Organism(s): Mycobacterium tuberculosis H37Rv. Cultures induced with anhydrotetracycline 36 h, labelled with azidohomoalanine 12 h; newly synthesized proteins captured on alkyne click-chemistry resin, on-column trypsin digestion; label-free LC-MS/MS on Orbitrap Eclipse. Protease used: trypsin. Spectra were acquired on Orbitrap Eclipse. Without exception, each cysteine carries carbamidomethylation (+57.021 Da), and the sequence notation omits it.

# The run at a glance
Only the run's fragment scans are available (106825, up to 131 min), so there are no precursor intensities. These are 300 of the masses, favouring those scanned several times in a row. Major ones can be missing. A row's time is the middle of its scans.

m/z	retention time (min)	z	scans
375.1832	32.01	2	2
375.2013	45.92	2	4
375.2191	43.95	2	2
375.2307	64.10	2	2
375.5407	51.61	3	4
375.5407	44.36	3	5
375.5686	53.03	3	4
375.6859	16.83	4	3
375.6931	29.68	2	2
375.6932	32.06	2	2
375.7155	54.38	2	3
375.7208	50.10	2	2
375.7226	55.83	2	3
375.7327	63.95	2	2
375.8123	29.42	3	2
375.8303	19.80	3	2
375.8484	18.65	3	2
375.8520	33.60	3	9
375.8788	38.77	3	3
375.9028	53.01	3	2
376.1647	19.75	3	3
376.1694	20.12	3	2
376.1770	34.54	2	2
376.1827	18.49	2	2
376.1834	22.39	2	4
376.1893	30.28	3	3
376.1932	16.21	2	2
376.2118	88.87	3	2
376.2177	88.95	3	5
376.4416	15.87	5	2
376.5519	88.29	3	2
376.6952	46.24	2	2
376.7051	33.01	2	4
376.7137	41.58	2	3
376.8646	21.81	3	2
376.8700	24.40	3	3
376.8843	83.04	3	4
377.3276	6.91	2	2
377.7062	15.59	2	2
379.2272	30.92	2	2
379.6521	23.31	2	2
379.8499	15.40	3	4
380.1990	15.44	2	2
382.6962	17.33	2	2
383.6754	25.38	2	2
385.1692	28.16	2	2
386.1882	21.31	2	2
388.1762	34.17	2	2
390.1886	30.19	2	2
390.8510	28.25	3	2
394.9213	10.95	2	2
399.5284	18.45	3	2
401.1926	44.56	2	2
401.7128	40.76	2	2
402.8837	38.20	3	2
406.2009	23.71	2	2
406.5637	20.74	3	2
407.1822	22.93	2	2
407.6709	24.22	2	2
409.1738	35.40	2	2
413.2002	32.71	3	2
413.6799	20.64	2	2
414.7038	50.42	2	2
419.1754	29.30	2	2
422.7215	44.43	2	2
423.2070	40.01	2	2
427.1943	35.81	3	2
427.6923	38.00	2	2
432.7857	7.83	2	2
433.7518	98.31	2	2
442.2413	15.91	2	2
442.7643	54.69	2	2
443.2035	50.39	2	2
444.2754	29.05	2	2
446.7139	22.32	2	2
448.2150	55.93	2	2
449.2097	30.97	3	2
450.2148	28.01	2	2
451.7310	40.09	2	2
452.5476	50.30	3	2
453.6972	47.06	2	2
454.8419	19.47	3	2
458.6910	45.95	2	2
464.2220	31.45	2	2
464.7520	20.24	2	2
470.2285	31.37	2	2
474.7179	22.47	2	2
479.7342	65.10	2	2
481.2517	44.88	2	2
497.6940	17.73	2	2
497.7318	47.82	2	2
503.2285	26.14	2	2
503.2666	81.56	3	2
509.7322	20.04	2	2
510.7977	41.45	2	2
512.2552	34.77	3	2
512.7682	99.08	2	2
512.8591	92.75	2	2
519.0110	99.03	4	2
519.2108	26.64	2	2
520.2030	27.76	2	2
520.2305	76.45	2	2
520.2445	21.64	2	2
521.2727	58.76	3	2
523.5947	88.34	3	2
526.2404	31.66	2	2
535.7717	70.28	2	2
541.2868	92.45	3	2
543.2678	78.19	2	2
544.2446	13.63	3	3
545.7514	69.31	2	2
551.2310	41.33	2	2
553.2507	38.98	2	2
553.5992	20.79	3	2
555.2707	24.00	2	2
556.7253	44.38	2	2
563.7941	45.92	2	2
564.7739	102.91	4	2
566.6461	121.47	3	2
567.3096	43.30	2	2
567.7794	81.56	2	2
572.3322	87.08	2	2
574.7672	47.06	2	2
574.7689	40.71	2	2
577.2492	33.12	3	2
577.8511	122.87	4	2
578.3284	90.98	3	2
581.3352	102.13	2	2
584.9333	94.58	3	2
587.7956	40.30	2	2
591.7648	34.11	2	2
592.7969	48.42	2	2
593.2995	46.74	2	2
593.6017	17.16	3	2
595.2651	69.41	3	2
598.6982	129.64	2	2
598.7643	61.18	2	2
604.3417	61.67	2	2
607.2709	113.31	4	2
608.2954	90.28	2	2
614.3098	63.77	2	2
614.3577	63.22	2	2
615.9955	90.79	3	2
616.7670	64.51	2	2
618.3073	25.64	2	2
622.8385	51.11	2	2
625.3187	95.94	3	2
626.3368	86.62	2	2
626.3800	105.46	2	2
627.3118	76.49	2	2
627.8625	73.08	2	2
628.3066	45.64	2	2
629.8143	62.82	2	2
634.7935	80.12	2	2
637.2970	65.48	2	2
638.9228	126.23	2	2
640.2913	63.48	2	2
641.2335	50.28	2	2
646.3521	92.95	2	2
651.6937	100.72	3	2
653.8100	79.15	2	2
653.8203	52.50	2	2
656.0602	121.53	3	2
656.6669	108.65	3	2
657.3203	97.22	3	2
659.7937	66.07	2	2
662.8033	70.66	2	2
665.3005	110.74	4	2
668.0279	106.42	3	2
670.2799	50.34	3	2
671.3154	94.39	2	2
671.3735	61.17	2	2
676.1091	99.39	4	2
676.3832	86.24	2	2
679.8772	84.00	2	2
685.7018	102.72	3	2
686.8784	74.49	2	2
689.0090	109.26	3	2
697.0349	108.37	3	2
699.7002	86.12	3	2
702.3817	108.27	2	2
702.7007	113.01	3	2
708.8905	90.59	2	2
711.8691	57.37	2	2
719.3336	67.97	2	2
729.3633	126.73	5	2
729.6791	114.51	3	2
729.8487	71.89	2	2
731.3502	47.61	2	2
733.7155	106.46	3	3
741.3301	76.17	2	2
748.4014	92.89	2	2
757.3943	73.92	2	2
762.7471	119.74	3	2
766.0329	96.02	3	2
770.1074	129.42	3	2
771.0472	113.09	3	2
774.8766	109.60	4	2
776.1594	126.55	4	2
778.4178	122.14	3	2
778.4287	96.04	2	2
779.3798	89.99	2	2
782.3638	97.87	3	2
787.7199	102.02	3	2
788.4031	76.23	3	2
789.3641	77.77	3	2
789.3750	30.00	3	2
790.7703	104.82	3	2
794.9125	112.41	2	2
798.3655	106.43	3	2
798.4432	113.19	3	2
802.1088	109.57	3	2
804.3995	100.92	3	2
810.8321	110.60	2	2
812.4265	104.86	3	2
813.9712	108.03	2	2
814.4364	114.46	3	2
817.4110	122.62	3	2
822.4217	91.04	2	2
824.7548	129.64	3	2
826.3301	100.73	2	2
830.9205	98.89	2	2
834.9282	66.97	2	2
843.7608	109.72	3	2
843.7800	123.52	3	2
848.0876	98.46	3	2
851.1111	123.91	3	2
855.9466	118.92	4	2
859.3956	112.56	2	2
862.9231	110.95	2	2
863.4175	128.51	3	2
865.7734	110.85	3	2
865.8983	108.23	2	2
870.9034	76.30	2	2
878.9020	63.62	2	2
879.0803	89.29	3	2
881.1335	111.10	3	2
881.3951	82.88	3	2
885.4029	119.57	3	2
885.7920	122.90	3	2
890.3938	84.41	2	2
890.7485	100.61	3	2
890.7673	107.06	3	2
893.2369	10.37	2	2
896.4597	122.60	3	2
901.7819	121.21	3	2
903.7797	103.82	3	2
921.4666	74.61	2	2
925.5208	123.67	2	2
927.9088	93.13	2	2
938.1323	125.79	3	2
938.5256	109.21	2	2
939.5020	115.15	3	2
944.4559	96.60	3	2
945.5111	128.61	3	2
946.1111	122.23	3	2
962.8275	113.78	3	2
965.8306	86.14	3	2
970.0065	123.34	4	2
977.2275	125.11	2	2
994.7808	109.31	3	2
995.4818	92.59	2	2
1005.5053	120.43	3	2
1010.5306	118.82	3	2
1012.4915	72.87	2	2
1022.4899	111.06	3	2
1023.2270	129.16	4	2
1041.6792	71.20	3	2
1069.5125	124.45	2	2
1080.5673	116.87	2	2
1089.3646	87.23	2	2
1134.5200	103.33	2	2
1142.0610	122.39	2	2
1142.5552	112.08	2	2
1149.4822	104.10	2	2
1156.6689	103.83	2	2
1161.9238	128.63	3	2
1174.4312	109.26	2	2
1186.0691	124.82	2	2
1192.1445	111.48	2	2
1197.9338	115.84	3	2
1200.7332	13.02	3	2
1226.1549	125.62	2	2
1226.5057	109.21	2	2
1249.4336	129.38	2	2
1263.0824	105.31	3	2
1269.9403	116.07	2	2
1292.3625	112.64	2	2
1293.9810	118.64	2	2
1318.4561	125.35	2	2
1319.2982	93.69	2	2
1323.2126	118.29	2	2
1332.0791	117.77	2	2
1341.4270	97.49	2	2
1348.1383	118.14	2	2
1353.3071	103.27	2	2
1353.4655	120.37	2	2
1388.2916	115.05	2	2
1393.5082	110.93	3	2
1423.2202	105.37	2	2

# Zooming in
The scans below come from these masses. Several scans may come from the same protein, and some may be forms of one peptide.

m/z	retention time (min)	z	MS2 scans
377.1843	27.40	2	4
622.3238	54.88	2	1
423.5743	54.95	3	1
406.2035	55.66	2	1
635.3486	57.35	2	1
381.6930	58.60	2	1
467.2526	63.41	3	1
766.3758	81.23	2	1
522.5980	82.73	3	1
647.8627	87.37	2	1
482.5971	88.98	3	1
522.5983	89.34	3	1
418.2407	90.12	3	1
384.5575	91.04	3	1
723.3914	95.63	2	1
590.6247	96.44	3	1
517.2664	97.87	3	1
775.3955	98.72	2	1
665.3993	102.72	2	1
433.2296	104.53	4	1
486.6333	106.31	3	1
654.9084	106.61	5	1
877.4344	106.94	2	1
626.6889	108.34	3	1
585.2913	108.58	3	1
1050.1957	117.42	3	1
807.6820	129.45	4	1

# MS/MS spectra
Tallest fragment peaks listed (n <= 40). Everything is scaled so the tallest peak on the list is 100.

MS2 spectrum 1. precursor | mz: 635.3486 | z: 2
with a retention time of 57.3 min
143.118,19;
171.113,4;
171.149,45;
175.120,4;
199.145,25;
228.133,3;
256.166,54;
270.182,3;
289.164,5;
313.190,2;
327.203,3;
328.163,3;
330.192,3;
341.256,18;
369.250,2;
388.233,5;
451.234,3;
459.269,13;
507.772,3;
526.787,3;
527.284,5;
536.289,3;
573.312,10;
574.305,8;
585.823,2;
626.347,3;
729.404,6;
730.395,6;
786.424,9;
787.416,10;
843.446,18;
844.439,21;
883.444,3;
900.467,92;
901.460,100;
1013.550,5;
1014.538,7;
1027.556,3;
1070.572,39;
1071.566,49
Explained peaks: {"y(1)": 175.120, "y(2)": 289.164, "y(3)": 388.233, "y(4)": 459.269, "y(5)": 574.305, "y(7)": 730.395, "y(8)": 787.416, "y(9)": 844.439, "y(10)": 901.460, "y(10)++": 451.234, "y(11)": 1014.538, "y(11)++": 507.772, "y(12)": 1071.566, "y(12)++": 536.289, "y(13)++": 585.823, "b(2)": 199.145, "b(3)": 256.166, "b(4)": 369.250, "a(2)": 171.149, "a(4)": 341.256, "precursor-H2O++": 626.347, "GI-CO internal": 143.118, "GI internal": 171.113, "VGI internal": 270.182, "VGIG internal": 327.203}
Best match: VVGIGGGGVN(deam)AVNR, 90%
From: Cell division protein FtsZ (ftsZ, P9WN95)

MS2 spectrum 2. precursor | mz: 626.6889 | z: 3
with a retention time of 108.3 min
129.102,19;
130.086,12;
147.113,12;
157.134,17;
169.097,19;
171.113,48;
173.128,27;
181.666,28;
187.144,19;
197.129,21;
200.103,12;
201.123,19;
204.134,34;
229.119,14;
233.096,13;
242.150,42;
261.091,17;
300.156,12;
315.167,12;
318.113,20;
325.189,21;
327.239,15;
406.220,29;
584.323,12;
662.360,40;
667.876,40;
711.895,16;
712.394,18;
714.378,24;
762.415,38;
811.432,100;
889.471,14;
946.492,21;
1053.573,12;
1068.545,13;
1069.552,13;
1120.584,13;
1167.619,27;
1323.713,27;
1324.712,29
Explained peaks: {"y(1)": 147.113, "y(2)": 204.134, "y(9)": 1068.545, "y(10)": 1167.619, "y(12)": 1323.713, "y(12)++": 662.360, "y(13)++": 711.895, "y(14)++": 762.415, "b(2)": 171.113, "b(3)": 242.150, "y(1)-H2O": 129.102, "y(1)-NH3": 130.086, "y(3)-H2O": 315.167, "y(13)++ 13C": 712.394, "y(9) 13C": 1069.552, "y(12) 13C": 1324.712}
Best match: LGALTVGVVTRPFSFEGK, 99%
From: Cell division protein FtsZ (ftsZ, P9WN95)

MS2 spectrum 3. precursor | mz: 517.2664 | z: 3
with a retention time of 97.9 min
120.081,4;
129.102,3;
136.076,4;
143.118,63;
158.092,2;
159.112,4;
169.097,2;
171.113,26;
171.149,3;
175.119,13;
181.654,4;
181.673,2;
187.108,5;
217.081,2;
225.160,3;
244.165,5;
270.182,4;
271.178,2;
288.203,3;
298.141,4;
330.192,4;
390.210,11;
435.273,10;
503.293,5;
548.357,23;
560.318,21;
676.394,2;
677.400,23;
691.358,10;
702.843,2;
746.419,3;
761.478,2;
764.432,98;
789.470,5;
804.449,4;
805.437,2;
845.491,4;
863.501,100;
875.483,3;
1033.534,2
Explained peaks: {"y(1)": 175.119, "y(4)": 390.210, "y(5)": 503.293, "y(6)": 560.318, "y(7)": 691.358, "y(8)": 804.449, "y(9)": 875.483, "y(11)": 1033.534, "b(2)": 171.113, "y(1)-NH3": 158.092, "a(2)": 143.118}
Best match: GIMSGAGTALMGIGSAR, 99%
From: Cell division protein FtsZ (ftsZ, P9WN95)
Probably mixed in: AVVSELFLR/2 at m/z 517.31, with b(3) 270.182, y(2) 288.203, y(3) 435.273, y(4) 548.357, y(5) 677.400, y(6) 764.432, y(7) 863.501

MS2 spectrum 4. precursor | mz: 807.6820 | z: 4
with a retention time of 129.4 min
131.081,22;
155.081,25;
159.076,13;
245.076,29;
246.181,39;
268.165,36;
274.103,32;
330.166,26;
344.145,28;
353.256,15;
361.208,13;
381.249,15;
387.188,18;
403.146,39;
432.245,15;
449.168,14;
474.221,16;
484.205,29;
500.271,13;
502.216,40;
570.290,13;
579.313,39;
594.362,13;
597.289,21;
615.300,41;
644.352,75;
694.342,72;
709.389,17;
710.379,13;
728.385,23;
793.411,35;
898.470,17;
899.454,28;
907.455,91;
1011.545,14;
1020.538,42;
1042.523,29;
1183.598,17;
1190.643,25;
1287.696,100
Explained peaks: {"y(2)": 246.181, "y(3)": 361.208, "y(4)": 432.245, "y(5)": 579.313, "y(6)": 694.342, "y(7)": 793.411, "y(8)": 907.455, "y(9)": 1020.538, "y(11)": 1190.643, "y(12)": 1287.696, "y(12)++": 644.352, "b(2)": 159.076, "b(3)": 274.103, "b(4)": 403.146, "b(5)": 502.216, "b(6)": 615.300, "b(7)": 728.385, "b(9)": 899.454, "b(12)": 1183.598, "b(5)-H2O": 484.205, "b(6)-H2O": 597.289, "b(7)-H2O": 710.379, "a(2)": 131.081, "a(5)": 474.221, "PG internal": 155.081, "DE internal": 245.076, "PGL internal": 268.165, "ITD internal": 330.166, "DEV internal": 344.145, "PGLI internal": 381.249, "GITD internal": 387.188, "DFAD internal": 449.168, "PGLINV internal": 594.362}
Best match: SADEVLLNGVQGITDLITTPGLINVDFADVK, 99%
From: Cell division protein FtsZ (ftsZ, P9WN95)

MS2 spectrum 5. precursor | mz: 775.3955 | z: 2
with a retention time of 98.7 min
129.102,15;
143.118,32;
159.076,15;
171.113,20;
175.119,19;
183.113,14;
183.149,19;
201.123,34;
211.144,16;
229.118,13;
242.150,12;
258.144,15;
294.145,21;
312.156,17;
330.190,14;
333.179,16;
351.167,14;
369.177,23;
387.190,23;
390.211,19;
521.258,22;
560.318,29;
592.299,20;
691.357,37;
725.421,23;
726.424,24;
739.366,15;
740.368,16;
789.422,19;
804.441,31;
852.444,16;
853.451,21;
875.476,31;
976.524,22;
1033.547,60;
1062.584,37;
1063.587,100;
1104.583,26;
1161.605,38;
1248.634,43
Same neutral mass as scan 3, at another charge. Recurring here: that scan's b(2), y(1), y(4), y(6), y(7), y(8), y(9) and y(11).
Explained peaks: {"y(1)": 175.119, "y(4)": 390.211, "y(6)": 560.318, "y(7)": 691.357, "y(8)": 804.441, "y(9)": 875.476, "y(10)": 976.524, "y(11)": 1033.547, "y(12)": 1104.583, "y(13)": 1161.605, "y(14)": 1248.634, "b(2)": 171.113, "a(2)": 143.118, "GT internal": 159.076, "IGS internal": 258.144}
Best match: GIMSGAGTALMGIGSAR, 99%
From: Cell division protein FtsZ (ftsZ, P9WN95)
Probably mixed in: EVTGVPILFASTGEK/2 at m/z 774.42, with b(2) 229.118, y(3) 333.179, b(4) 387.190, y(5) 521.258, y(7) 739.366, y(8) 852.444, y(10) 1062.584

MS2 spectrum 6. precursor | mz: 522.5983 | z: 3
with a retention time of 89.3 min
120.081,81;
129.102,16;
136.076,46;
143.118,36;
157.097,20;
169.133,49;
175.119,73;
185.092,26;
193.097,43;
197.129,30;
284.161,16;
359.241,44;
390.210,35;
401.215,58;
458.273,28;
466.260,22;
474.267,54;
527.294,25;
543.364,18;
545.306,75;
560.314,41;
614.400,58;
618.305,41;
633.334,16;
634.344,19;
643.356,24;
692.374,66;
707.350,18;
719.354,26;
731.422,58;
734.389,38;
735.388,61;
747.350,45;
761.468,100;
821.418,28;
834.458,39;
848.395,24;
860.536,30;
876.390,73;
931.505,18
Against scan 3, the neutral mass is about 16.00 Da heavier. The peaks in common include scan 3's y(1), y(4) and y(6). Moved by the same mass: scan 3's y(7) to 707.350.
Explained peaks: {"y(1)": 175.119, "y(4)": 390.210, "y(6)": 560.314, "y(7)": 707.350, "y(7)-CH4SO": 643.356, "a(2)": 143.118}
Best match: GIMSGAGTALM(ox)GIGSAR, 90%
From: Cell division protein FtsZ (ftsZ, P9WN95)
Probably mixed in: RVTTCEEFADALR/3 at m/z 523.26, with y(3) 359.241, b(4) 458.273, y(4) 474.267, y(5) 545.306, b(5) 618.305, y(6) 692.374, b(6) 747.350, y(7) 821.418, b(7) 876.390

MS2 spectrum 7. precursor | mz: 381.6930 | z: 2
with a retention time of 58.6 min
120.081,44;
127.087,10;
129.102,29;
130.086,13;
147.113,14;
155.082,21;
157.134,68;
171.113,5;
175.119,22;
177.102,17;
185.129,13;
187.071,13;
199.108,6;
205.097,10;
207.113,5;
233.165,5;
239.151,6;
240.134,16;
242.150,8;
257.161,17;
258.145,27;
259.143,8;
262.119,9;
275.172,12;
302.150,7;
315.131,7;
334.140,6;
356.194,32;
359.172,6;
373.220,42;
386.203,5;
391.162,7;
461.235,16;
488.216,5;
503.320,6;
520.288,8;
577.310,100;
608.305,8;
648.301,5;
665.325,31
Explained peaks: {"y(1)": 147.113, "y(2)": 275.172, "y(4)": 461.235, "y(5)": 608.305, "y(6)": 665.325, "b(2)": 155.082, "b(3)": 302.150, "b(4)": 359.172, "b(5)": 488.216, "y(1)-H2O": 129.102, "y(1)-NH3": 130.086, "y(2)-H2O": 257.161, "y(2)-NH3": 258.145, "y(3)-H2O": 386.203, "y(6)-NH3": 648.301, "a(2)": 127.087, "GFG internal": 262.119, "GEQ internal": 315.131, "FGE internal": 334.140, "GFGE internal": 391.162, "immonium F": 120.081}
Best match: PGFGEQK, 99%
From: Conserved protein (Rv1156, O06554)

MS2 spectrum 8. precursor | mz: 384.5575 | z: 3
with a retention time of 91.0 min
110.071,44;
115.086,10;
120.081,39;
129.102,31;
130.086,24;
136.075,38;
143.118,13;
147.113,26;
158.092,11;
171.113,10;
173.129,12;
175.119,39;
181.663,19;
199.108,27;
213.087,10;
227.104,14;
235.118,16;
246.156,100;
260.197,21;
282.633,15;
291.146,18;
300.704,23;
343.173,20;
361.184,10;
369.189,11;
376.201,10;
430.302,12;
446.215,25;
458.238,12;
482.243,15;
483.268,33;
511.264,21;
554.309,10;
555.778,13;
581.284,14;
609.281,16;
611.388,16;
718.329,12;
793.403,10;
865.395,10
Explained peaks: {"y(1)": 147.113, "y(2)": 260.197, "y(4)": 430.302, "b(4)": 446.215, "b(5)": 609.281, "b(7)": 793.403, "y(1)-H2O": 129.102, "y(1)-NH3": 130.086, "a(5)": 581.284, "immonium H": 110.071, "immonium Y": 136.075}
Best match: PPHNYLAVIK, 99%
From: Cell division protein FtsZ (ftsZ, P9WN95)

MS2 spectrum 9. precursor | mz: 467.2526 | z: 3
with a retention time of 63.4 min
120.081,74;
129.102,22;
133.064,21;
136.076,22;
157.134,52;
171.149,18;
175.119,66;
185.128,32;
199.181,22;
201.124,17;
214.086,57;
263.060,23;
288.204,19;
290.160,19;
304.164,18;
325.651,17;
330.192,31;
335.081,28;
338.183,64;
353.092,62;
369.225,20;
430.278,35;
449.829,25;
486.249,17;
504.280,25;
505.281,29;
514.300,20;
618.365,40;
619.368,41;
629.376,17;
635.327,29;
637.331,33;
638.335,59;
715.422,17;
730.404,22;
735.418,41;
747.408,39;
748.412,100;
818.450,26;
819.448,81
Explained peaks: {"y(1)": 175.119, "y(2)": 288.204, "y(4)": 430.278, "b(4)": 486.249, "a(3)": 330.192}
Best match: RSNQAENGIAALR, 90%
From: Cell division protein FtsZ (ftsZ, P9WN95)

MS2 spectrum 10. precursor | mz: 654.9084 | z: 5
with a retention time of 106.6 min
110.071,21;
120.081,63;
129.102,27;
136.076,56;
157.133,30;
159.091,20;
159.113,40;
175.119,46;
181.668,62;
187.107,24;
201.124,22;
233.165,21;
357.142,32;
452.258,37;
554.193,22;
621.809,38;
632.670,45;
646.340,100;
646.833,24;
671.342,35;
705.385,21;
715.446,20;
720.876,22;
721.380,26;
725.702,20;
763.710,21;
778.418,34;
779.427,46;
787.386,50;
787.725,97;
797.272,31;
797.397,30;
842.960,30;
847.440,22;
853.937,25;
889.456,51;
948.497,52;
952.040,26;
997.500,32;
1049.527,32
Explained peaks: {"y(1)": 175.119, "y(13)++": 778.418, "y(16)++": 948.497, "y(16)+++": 632.670, "y(19)+++": 763.710, "y(20)+++": 787.386, "b(5)": 554.193, "b(8)": 797.272, "y(11)-H2O++": 646.340, "y(11)-NH3++": 646.833, "y(17)-NH3++": 997.500, "immonium H": 110.071, "immonium F": 120.081, "immonium Y": 136.076, "y(20)+++ 13C": 787.725}
Best match: M(ox)GSFDAGDIADYDPDKFVALCSERPAIHR isolated at M+1, 85%; alternatively something unlisted, 15%
From: Conserved protein (Rv1156, O06554)

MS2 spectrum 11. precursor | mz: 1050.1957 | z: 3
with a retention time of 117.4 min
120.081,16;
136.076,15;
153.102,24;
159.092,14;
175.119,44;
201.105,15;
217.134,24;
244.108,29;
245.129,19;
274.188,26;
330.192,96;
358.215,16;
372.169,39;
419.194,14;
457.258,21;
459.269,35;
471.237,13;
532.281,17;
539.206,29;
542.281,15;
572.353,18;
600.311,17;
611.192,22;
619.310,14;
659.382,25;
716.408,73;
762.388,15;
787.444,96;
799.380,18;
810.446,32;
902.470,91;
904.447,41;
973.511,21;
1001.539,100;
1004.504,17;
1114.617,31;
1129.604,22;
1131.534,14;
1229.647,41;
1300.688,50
Explained peaks: {"y(1)": 175.119, "y(2)": 274.188, "y(4)": 459.269, "y(5)": 572.353, "y(6)": 659.382, "y(6)++": 330.192, "y(7)": 716.408, "y(8)": 787.444, "y(9)": 902.470, "y(10)": 1001.539, "y(11)": 1114.617, "y(12)": 1229.647, "y(13)": 1300.688, "b(2)": 244.108, "b(3)": 372.169, "b(4)": 471.237, "b(5)": 542.281, "b(8)": 799.380, "b(11)": 1131.534, "PGTY internal": 419.194, "PGTYL internal": 532.281, "PGTYLS internal": 619.310, "immonium F": 120.081, "immonium Y": 136.076, "immonium W": 159.092}
Best match: GWQVAAGEFGQPGTYLSVADIVDAGSLGQVR, 99%
From: Conserved protein (Rv1156, O06554)

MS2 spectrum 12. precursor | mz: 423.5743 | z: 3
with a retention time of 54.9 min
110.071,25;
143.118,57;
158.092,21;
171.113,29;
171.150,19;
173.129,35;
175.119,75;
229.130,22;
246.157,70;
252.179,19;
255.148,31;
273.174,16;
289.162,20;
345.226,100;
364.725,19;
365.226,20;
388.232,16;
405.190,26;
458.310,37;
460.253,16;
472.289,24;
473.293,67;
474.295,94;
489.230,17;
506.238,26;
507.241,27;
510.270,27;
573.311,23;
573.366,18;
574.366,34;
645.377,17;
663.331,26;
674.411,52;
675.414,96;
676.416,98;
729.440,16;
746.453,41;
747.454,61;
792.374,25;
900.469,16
Relative to scan 1, the neutral mass is about 0.98 Da lighter. Shared peaks include scan 1's y(1), y(2) and y(3). Moved by the same mass: scan 1's y(5) to 573.311, y(10) to 900.469.
Explained peaks: {"y(1)": 175.119, "y(2)": 289.162, "y(3)": 388.232, "y(5)": 573.311, "y(10)": 900.469, "y(1)-NH3": 158.092, "a(2)": 171.150}
Best match: VVGIGGGGVNAVNR, 90%
From: Cell division protein FtsZ (ftsZ, P9WN95)

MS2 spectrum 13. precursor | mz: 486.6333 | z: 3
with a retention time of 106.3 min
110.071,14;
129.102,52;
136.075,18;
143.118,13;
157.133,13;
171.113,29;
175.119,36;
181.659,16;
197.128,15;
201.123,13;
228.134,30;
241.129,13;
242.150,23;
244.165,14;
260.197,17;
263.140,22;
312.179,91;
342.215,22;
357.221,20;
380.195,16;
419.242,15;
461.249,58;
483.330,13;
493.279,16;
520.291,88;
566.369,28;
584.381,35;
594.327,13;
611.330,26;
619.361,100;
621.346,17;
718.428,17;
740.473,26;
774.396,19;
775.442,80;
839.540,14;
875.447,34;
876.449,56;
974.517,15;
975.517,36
Explained peaks: {"y(2)": 263.140, "y(3)": 419.242, "y(4)": 520.291, "y(5)": 619.361, "y(6)": 718.428, "y(7)": 775.442, "b(5)": 483.330, "b(6)": 584.381, "b(8)": 740.473, "b(9)": 839.540, "b(6)-H2O": 566.369, "LGA internal": 242.150}
Best match: KLGALTVGVVTRPF, 99%
From: Cell division protein FtsZ (ftsZ, P9WN95)

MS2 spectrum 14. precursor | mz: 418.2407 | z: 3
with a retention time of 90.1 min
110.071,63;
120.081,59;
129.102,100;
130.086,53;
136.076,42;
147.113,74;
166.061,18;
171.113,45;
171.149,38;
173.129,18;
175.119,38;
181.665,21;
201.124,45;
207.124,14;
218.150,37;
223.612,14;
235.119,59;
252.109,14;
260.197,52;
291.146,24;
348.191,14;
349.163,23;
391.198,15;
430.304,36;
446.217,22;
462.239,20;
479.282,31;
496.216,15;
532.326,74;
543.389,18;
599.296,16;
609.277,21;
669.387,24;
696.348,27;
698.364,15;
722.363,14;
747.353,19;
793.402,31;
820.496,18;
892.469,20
Relative to scan 8, the neutral mass is about 101.05 Da heavier. The peaks in common include that scan's y(1), y(2) and y(4).
Explained peaks: {"y(1)": 147.113, "y(2)": 260.197, "y(4)": 430.304, "y(5)": 543.389, "y(7)": 820.496, "y(8)++": 479.282, "y(1)-H2O": 129.102, "y(1)-NH3": 130.086, "a(2)": 171.113, "YLA internal": 348.191, "PHN internal": 349.163, "NYL internal": 391.198, "PPHN internal": 446.217, "NYLA internal": 462.239, "PPHNY internal": 609.277, "PHNYLA internal": 696.348, "PPHNYL internal": 722.363, "immonium H": 110.071, "immonium Y": 136.076}
Best match: TPPHNYLAVIK, 99%
From: Cell division protein FtsZ (ftsZ, P9WN95)

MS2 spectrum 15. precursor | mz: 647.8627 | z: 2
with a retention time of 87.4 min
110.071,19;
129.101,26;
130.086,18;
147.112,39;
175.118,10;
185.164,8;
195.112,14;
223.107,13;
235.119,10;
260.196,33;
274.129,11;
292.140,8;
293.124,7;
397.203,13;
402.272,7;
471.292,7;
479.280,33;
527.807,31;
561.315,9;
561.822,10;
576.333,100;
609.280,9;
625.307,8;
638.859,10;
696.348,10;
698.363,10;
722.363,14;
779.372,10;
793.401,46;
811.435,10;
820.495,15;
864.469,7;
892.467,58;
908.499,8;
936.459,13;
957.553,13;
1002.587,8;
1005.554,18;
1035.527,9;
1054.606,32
Compared with scan 14, this peptide measures about 42.01 Da heavier. Recurring here: scan 14's y(1), y(2), y(7) and y(8)++.
Explained peaks: {"y(1)": 147.112, "y(2)": 260.196, "y(7)": 820.495, "y(8)": 957.553, "y(8)++": 479.280, "y(9)": 1054.606, "y(9)++": 527.807, "y(10)++": 576.333, "b(8)": 936.459, "b(9)": 1035.527, "y(1)-H2O": 129.101, "y(1)-NH3": 130.086, "b(2)-H2O": 223.107, "precursor-H2O++": 638.859, "PP internal": 195.112, "PH internal": 235.119, "PPHNY internal": 609.280, "PHNYL internal": 625.307, "PHNYLA internal": 696.348, "PPHNYL internal": 722.363, "immonium H": 110.071}
Best match: (ac)-TPPHNYLAVIK, 99%
From: Cell division protein FtsZ (ftsZ, P9WN95)
Probably mixed in: GPHTSAEVIAALK/2 at m/z 647.36, with b(3) 292.140, y(4) 402.272, b(8) 779.372, y(10) 1002.587

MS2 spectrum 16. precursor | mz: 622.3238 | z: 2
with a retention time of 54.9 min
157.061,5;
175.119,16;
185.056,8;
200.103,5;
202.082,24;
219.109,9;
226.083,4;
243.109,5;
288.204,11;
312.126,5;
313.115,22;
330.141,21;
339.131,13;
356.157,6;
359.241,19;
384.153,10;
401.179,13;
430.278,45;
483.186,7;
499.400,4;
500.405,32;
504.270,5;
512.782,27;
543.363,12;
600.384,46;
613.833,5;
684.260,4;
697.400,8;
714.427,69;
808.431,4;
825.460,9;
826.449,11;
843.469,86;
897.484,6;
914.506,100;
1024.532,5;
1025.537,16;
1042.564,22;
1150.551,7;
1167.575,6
Compared with scan 9, the neutral mass is about 156.10 Da lighter. Recurring here: scan 9's y(1), y(2) and y(4). Shifted by that mass: that scan's b(4) to 330.141 (b(3) here).
Explained peaks: {"y(1)": 175.119, "y(2)": 288.204, "y(3)": 359.241, "y(4)": 430.278, "y(5)": 543.363, "y(6)": 600.384, "y(7)": 714.427, "y(8)": 843.469, "y(9)": 914.506, "y(10)": 1042.564, "b(2)": 202.082, "b(3)": 330.141, "b(4)": 401.179, "y(7)-NH3": 697.400, "y(8)-H2O": 825.460, "y(8)-NH3": 826.449, "y(9)-NH3": 897.484, "y(10)-NH3": 1025.537, "y(10)-H2O++": 512.782, "b(2)-NH3": 185.056, "b(3)-NH3": 313.115, "b(4)-NH3": 384.153, "b(7)-NH3": 684.260, "QA internal": 200.103, "NQ internal": 243.109}
Best match: SNQAENGIAALR, 99%
From: Cell division protein FtsZ (ftsZ, P9WN95)

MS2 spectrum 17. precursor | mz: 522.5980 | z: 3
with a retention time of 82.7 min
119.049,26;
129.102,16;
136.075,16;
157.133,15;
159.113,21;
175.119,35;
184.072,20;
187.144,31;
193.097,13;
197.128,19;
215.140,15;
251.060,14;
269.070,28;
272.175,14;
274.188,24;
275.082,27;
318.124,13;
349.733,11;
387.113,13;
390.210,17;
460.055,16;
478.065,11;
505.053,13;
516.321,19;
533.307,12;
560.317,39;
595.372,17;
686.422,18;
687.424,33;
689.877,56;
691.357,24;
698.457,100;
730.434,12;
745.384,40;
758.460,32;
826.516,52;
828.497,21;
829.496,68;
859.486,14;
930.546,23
Same precursor as scan 6, but 7 min earlier. A modification may sit on another residue here, which would move the fragments between the two sites. Recurring here: scan 6's y(1), y(4) and y(6).
Explained peaks: {"y(1)": 175.119, "y(4)": 390.210, "y(6)": 560.317, "y(7)": 691.357}
Best match: GIM(ox)SGAGTALMGIGSAR, 85%; alternatively something unlisted, 15%
From: Cell division protein FtsZ (ftsZ, P9WN95)

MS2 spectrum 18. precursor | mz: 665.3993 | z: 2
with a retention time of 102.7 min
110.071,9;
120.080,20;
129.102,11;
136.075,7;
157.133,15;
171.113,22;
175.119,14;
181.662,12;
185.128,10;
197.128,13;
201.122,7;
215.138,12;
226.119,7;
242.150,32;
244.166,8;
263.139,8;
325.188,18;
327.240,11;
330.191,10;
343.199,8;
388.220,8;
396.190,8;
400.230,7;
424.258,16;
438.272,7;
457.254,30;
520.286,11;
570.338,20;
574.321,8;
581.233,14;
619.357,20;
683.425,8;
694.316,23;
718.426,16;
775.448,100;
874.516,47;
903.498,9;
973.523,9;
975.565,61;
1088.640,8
Relative to scan 13, the neutral mass is about 128.09 Da lighter. The peaks in common include that scan's y(2), y(4), y(5), y(6) and y(7).
Explained peaks: {"y(2)": 263.139, "y(4)": 520.286, "y(5)": 619.357, "y(6)": 718.426, "y(7)": 775.448, "y(8)": 874.516, "y(9)": 975.565, "y(10)": 1088.640, "b(2)": 171.113, "b(3)": 242.150, "b(5)-H2O": 438.272, "AL-CO internal": 157.133, "AL internal": 185.128, "LT-H2O internal": 197.128, "TV internal": 201.122, "LT internal": 215.138, "GALT internal": 343.199, "immonium F": 120.080}
Best match: LGALTVGVVTRPF, 99%
From: Cell division protein FtsZ (ftsZ, P9WN95)

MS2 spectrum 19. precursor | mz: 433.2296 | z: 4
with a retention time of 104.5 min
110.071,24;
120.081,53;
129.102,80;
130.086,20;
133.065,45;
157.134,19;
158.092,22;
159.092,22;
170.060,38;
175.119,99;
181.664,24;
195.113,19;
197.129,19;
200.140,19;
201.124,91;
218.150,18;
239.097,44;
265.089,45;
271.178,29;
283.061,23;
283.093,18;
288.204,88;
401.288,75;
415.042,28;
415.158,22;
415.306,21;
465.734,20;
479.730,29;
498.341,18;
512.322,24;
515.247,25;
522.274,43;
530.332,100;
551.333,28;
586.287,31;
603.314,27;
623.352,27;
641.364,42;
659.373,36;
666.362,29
Explained peaks: {"y(1)": 175.119, "y(2)": 288.204, "y(3)": 401.288, "y(4)": 530.332, "y(5)": 659.373, "b(2)": 200.140, "b(3)": 271.178, "b(5)": 515.247, "b(6)": 586.287, "b(9)++": 479.730, "y(1)-NH3": 158.092, "y(4)-H2O": 512.322, "y(5)-H2O": 641.364}
Best match: KAAEDAKDEIEELLR, 99%
From: Cell division protein FtsZ (ftsZ, P9WN95)

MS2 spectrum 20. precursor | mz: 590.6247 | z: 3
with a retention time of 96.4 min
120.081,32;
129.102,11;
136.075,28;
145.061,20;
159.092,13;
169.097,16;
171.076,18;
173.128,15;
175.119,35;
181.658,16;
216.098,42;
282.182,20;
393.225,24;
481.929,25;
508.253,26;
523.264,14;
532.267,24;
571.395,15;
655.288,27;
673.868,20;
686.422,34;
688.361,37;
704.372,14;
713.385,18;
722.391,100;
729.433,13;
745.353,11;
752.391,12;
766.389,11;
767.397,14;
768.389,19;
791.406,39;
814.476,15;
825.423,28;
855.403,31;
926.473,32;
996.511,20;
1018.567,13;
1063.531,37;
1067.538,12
Explained peaks: {"y(1)": 175.119, "y(3)": 393.225, "y(4)": 508.253, "y(5)": 655.288, "y(7)": 855.403, "b(7)": 745.353, "y(6)-CH4SO": 704.372, "y(7)-CH4SO": 791.406, "b(8)-CH4SO": 752.391, "immonium F": 120.081}
Best match: LLQM(ox)GDAAVSLM(ox)DAFR, 90%
From: Cell division protein FtsZ (ftsZ, P9WN95)
Probably mixed in: SGALPALVHTHPSETVR/3 at m/z 591.32, with b(2) 145.061, b(3) 216.098, y(6) 688.361, y(7) 825.423, y(8) 926.473, y(9) 1063.531

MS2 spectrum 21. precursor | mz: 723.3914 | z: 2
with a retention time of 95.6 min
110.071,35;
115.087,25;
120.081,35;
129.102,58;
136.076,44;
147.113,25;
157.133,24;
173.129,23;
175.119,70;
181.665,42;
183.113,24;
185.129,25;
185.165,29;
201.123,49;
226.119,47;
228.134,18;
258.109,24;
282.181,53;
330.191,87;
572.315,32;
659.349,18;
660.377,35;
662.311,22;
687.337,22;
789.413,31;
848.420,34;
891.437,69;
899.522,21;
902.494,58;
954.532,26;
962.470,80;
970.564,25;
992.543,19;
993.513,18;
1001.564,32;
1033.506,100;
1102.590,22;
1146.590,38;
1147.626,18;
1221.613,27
Explained peaks: {"y(1)": 175.119, "y(6)": 572.315, "y(7)": 687.337, "y(9)": 891.437, "y(10)": 962.470, "y(11)": 1033.506, "y(12)": 1146.590, "b(2)": 201.123, "b(2)-H2O": 183.113, "b(3)-H2O": 282.181, "a(2)": 173.129, "IA-CO internal": 157.133, "IA internal": 185.129, "immonium F": 120.081}
Best match: VTVIAAGFDVSGPGR, 99%
From: Cell division protein FtsZ (ftsZ, P9WN95)

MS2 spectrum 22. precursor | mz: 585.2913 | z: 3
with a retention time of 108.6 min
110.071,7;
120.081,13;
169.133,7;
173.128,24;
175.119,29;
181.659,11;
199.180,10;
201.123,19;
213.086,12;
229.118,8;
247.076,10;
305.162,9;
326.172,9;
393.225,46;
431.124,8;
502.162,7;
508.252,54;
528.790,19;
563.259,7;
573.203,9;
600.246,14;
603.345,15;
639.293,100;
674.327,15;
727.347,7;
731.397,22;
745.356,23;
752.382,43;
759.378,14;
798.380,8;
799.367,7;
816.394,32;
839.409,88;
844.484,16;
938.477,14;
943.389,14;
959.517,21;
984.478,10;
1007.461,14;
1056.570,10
Against scan 20, this peptide measures about 16.00 Da lighter. The peaks in common include scan 20's b(7), y(1), y(3) and y(4). Shifted by that mass: scan 20's y(5) to 639.293, y(7) to 839.409.
Explained peaks: {"y(1)": 175.119, "y(3)": 393.225, "y(4)": 508.252, "y(5)": 639.293, "y(6)": 752.382, "y(7)": 839.409, "y(8)": 938.477, "b(7)": 745.356, "b(8)": 816.394, "y(2)-NH3": 305.162, "b(7)-H2O": 727.347, "b(8)-H2O": 798.380, "b(8)-NH3": 799.367, "b(10)-H2O": 984.478, "a(2)": 199.180, "SL-CO internal": 173.128, "SL internal": 201.123, "MD internal": 247.076, "immonium F": 120.081}
Best match: LLQM(ox)GDAAVSLMDAFR, 99%
From: Cell division protein FtsZ (ftsZ, P9WN95)

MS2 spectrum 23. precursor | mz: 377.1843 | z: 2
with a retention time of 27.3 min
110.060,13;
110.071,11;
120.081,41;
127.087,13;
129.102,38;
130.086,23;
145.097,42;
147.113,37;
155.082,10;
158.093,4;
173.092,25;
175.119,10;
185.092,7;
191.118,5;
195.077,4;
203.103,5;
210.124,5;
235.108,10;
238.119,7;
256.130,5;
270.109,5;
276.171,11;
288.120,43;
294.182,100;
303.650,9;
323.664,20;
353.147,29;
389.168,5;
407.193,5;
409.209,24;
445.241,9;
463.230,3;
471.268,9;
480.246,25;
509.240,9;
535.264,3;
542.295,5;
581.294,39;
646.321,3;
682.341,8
Explained peaks: {"y(1)": 147.113, "y(5)": 509.240, "y(6)++": 303.650, "y(1)-H2O": 129.102, "y(1)-NH3": 130.086, "y(5)-CH4SO": 445.241, "y(6)-CH4SO": 542.295, "immonium F": 120.081}
Best match: FPGSM(ox)AK, 99%
From: Conserved protein (Rv1156, O06554)
Probably mixed in: ATTADFK/2 at m/z 377.19, with b(2) 173.092, y(2) 294.182, y(3) 409.209, y(4) 480.246, y(5) 581.294, y(6) 682.341

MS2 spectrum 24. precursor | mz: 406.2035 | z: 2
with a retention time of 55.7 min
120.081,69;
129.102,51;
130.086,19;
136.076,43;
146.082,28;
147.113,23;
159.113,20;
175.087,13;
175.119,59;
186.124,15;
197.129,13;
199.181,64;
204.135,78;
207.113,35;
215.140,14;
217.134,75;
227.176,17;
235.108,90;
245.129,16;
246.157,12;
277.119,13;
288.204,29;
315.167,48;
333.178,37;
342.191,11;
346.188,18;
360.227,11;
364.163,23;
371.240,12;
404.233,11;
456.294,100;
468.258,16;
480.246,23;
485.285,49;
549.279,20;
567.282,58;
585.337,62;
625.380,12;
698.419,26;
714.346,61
Explained peaks: {"y(1)": 147.113, "y(2)": 204.135, "y(3)": 333.178, "y(4)": 480.246, "y(5)": 567.282, "y(6)": 714.346, "b(2)": 245.129, "y(1)-H2O": 129.102, "y(1)-NH3": 130.086, "y(2)-H2O": 186.124, "y(3)-H2O": 315.167, "a(2)": 217.134, "immonium F": 120.081}
Best match: PFSFEGK, 99%
From: Cell division protein FtsZ (ftsZ, P9WN95)

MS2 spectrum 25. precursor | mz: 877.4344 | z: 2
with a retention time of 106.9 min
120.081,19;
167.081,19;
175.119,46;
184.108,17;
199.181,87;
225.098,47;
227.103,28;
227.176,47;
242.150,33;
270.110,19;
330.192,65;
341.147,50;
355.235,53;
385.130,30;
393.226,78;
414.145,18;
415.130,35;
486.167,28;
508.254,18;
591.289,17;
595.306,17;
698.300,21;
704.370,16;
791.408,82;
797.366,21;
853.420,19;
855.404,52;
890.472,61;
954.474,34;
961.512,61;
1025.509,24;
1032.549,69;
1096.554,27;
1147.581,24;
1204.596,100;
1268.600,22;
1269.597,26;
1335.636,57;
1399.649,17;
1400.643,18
Same neutral mass as scan 22, at another charge, but 2 min earlier. A modification may sit on another residue here, which would move the fragments between the two sites. Shared peaks include scan 22's y(1), y(3) and y(4).
Explained peaks: {"y(1)": 175.119, "y(3)": 393.226, "y(4)": 508.254, "y(7)": 855.404, "y(8)": 954.474, "y(9)": 1025.509, "y(10)": 1096.554, "y(12)": 1268.600, "y(13)": 1399.649, "b(2)": 227.176, "b(3)": 355.235, "y(5)-CH4SO": 591.289, "y(6)-CH4SO": 704.370, "y(7)-CH4SO": 791.408, "y(8)-CH4SO": 890.472, "y(9)-CH4SO": 961.512, "y(10)-CH4SO": 1032.549, "y(11)-CH4SO": 1147.581, "y(12)-CH4SO": 1204.596, "y(13)-CH4SO": 1335.636, "a(2)": 199.181, "AAV internal": 242.150, "immonium F": 120.081, "y(12) 13C": 1269.597, "y(13) 13C": 1400.643}
Best match: LLQMGDAAVSLM(ox)DAFR, 99%
From: Cell division protein FtsZ (ftsZ, P9WN95)

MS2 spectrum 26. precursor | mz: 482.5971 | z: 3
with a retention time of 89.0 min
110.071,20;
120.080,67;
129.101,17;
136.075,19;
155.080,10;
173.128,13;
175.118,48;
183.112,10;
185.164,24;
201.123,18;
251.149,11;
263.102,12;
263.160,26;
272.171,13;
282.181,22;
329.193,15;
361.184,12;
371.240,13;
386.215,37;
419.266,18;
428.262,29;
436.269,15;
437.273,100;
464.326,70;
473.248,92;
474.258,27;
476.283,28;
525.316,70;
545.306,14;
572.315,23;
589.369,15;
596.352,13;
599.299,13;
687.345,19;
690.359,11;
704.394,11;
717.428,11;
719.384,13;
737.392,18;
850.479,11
The same neutral mass as scan 21, at another charge, but 7 min earlier. Shared peaks include scan 21's b(2), y(1), y(6) and y(7).
Explained peaks: {"y(1)": 175.118, "y(3)": 329.193, "y(4)": 386.215, "y(5)": 473.248, "y(6)": 572.315, "y(7)": 687.345, "b(2)": 201.123, "b(2)-H2O": 183.112, "b(3)-H2O": 282.181, "a(2)": 173.128, "immonium F": 120.080}
Best match: VTVIAAGFDVSGPGR, 99%
From: Cell division protein FtsZ (ftsZ, P9WN95)

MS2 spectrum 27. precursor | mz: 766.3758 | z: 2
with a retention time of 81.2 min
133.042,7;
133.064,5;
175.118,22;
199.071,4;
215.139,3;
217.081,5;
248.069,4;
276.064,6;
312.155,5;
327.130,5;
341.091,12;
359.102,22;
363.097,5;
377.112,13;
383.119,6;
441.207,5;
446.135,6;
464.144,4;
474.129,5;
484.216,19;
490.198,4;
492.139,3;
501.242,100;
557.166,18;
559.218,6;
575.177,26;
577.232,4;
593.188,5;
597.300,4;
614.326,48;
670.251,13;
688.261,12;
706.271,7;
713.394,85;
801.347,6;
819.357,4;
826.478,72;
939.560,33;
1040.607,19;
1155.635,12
Explained peaks: {"y(1)": 175.118, "y(4)": 501.242, "y(5)": 614.326, "y(6)": 713.394, "y(7)": 826.478, "y(8)": 939.560, "y(9)": 1040.607, "y(10)": 1155.635, "b(2)": 217.081, "b(3)": 377.112, "b(4)": 492.139, "b(5)": 593.188, "b(6)": 706.271, "b(7)": 819.357, "y(4)-NH3": 484.216, "y(5)-NH3": 597.300, "b(2)-H2O": 199.071, "b(3)-H2O": 359.102, "b(4)-H2O": 474.129, "b(5)-H2O": 575.177, "b(6)-H2O": 688.261, "b(7)-H2O": 801.347, "a(4)": 464.144, "TL internal": 215.139, "SC internal": 248.069, "CD internal": 276.064, "PND internal": 327.130, "SCD internal": 363.097, "CDTL internal": 490.198, "immonium C(cam)": 133.042}
Best match: ESCDTLIVIPNDR, 99%
From: Cell division protein FtsZ (ftsZ, P9WN95)

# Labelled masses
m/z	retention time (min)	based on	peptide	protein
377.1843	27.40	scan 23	FPGSM(ox)AK	Conserved protein (O06554)
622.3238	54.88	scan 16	SNQAENGIAALR	ftsZ
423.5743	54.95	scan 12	VVGIGGGGVNAVNR	ftsZ
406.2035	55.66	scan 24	PFSFEGK	ftsZ
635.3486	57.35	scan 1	VVGIGGGGVN(deam)AVNR	ftsZ
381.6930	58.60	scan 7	PGFGEQK	Conserved protein (O06554)
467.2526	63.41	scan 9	RSNQAENGIAALR	ftsZ
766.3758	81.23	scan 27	ESCDTLIVIPNDR	ftsZ
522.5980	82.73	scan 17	GIM(ox)SGAGTALMGIGSAR	ftsZ
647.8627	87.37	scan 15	(ac)-TPPHNYLAVIK	ftsZ
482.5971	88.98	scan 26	VTVIAAGFDVSGPGR	ftsZ
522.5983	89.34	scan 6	GIMSGAGTALM(ox)GIGSAR	ftsZ
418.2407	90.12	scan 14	TPPHNYLAVIK	ftsZ
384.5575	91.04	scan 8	PPHNYLAVIK	ftsZ
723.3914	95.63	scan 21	VTVIAAGFDVSGPGR	ftsZ
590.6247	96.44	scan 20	LLQM(ox)GDAAVSLM(ox)DAFR	ftsZ
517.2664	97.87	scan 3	GIMSGAGTALMGIGSAR	ftsZ
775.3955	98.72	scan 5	GIMSGAGTALMGIGSAR	ftsZ
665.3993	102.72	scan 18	LGALTVGVVTRPF	ftsZ
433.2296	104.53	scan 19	KAAEDAKDEIEELLR	ftsZ
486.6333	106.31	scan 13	KLGALTVGVVTRPF	ftsZ
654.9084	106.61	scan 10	M(ox)GSFDAGDIADYDPDKFVALCSERPAIHR isolated at M+1	Conserved protein (O06554)
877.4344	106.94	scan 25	LLQMGDAAVSLM(ox)DAFR	ftsZ
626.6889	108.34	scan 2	LGALTVGVVTRPFSFEGK	ftsZ
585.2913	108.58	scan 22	LLQM(ox)GDAAVSLMDAFR	ftsZ
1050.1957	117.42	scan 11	GWQVAAGEFGQPGTYLSVADIVDAGSLGQVR	Conserved protein (O06554)
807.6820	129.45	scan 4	SADEVLLNGVQGITDLITTPGLINVDFADVK	ftsZ

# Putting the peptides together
- Scans 1, 2, 3, 4, 5, 6, 8, 9, 12, 13, 14, 15, 16, 17, 18, 19, 20, 21, 22, 24, 25, 26 and 27: 15 peptides of Cell division protein FtsZ (ftsZ, P9WN95). These scans cover residues 2-26, 77-91, 120-138, 140-229 and 305-319 of its 379 residues.
- Scans 7, 10, 11 and 23: 4 peptides of Conserved protein (Rv1156, O06554). These scans cover residues 49-84, 123-129 and 147-177 of its 195 residues.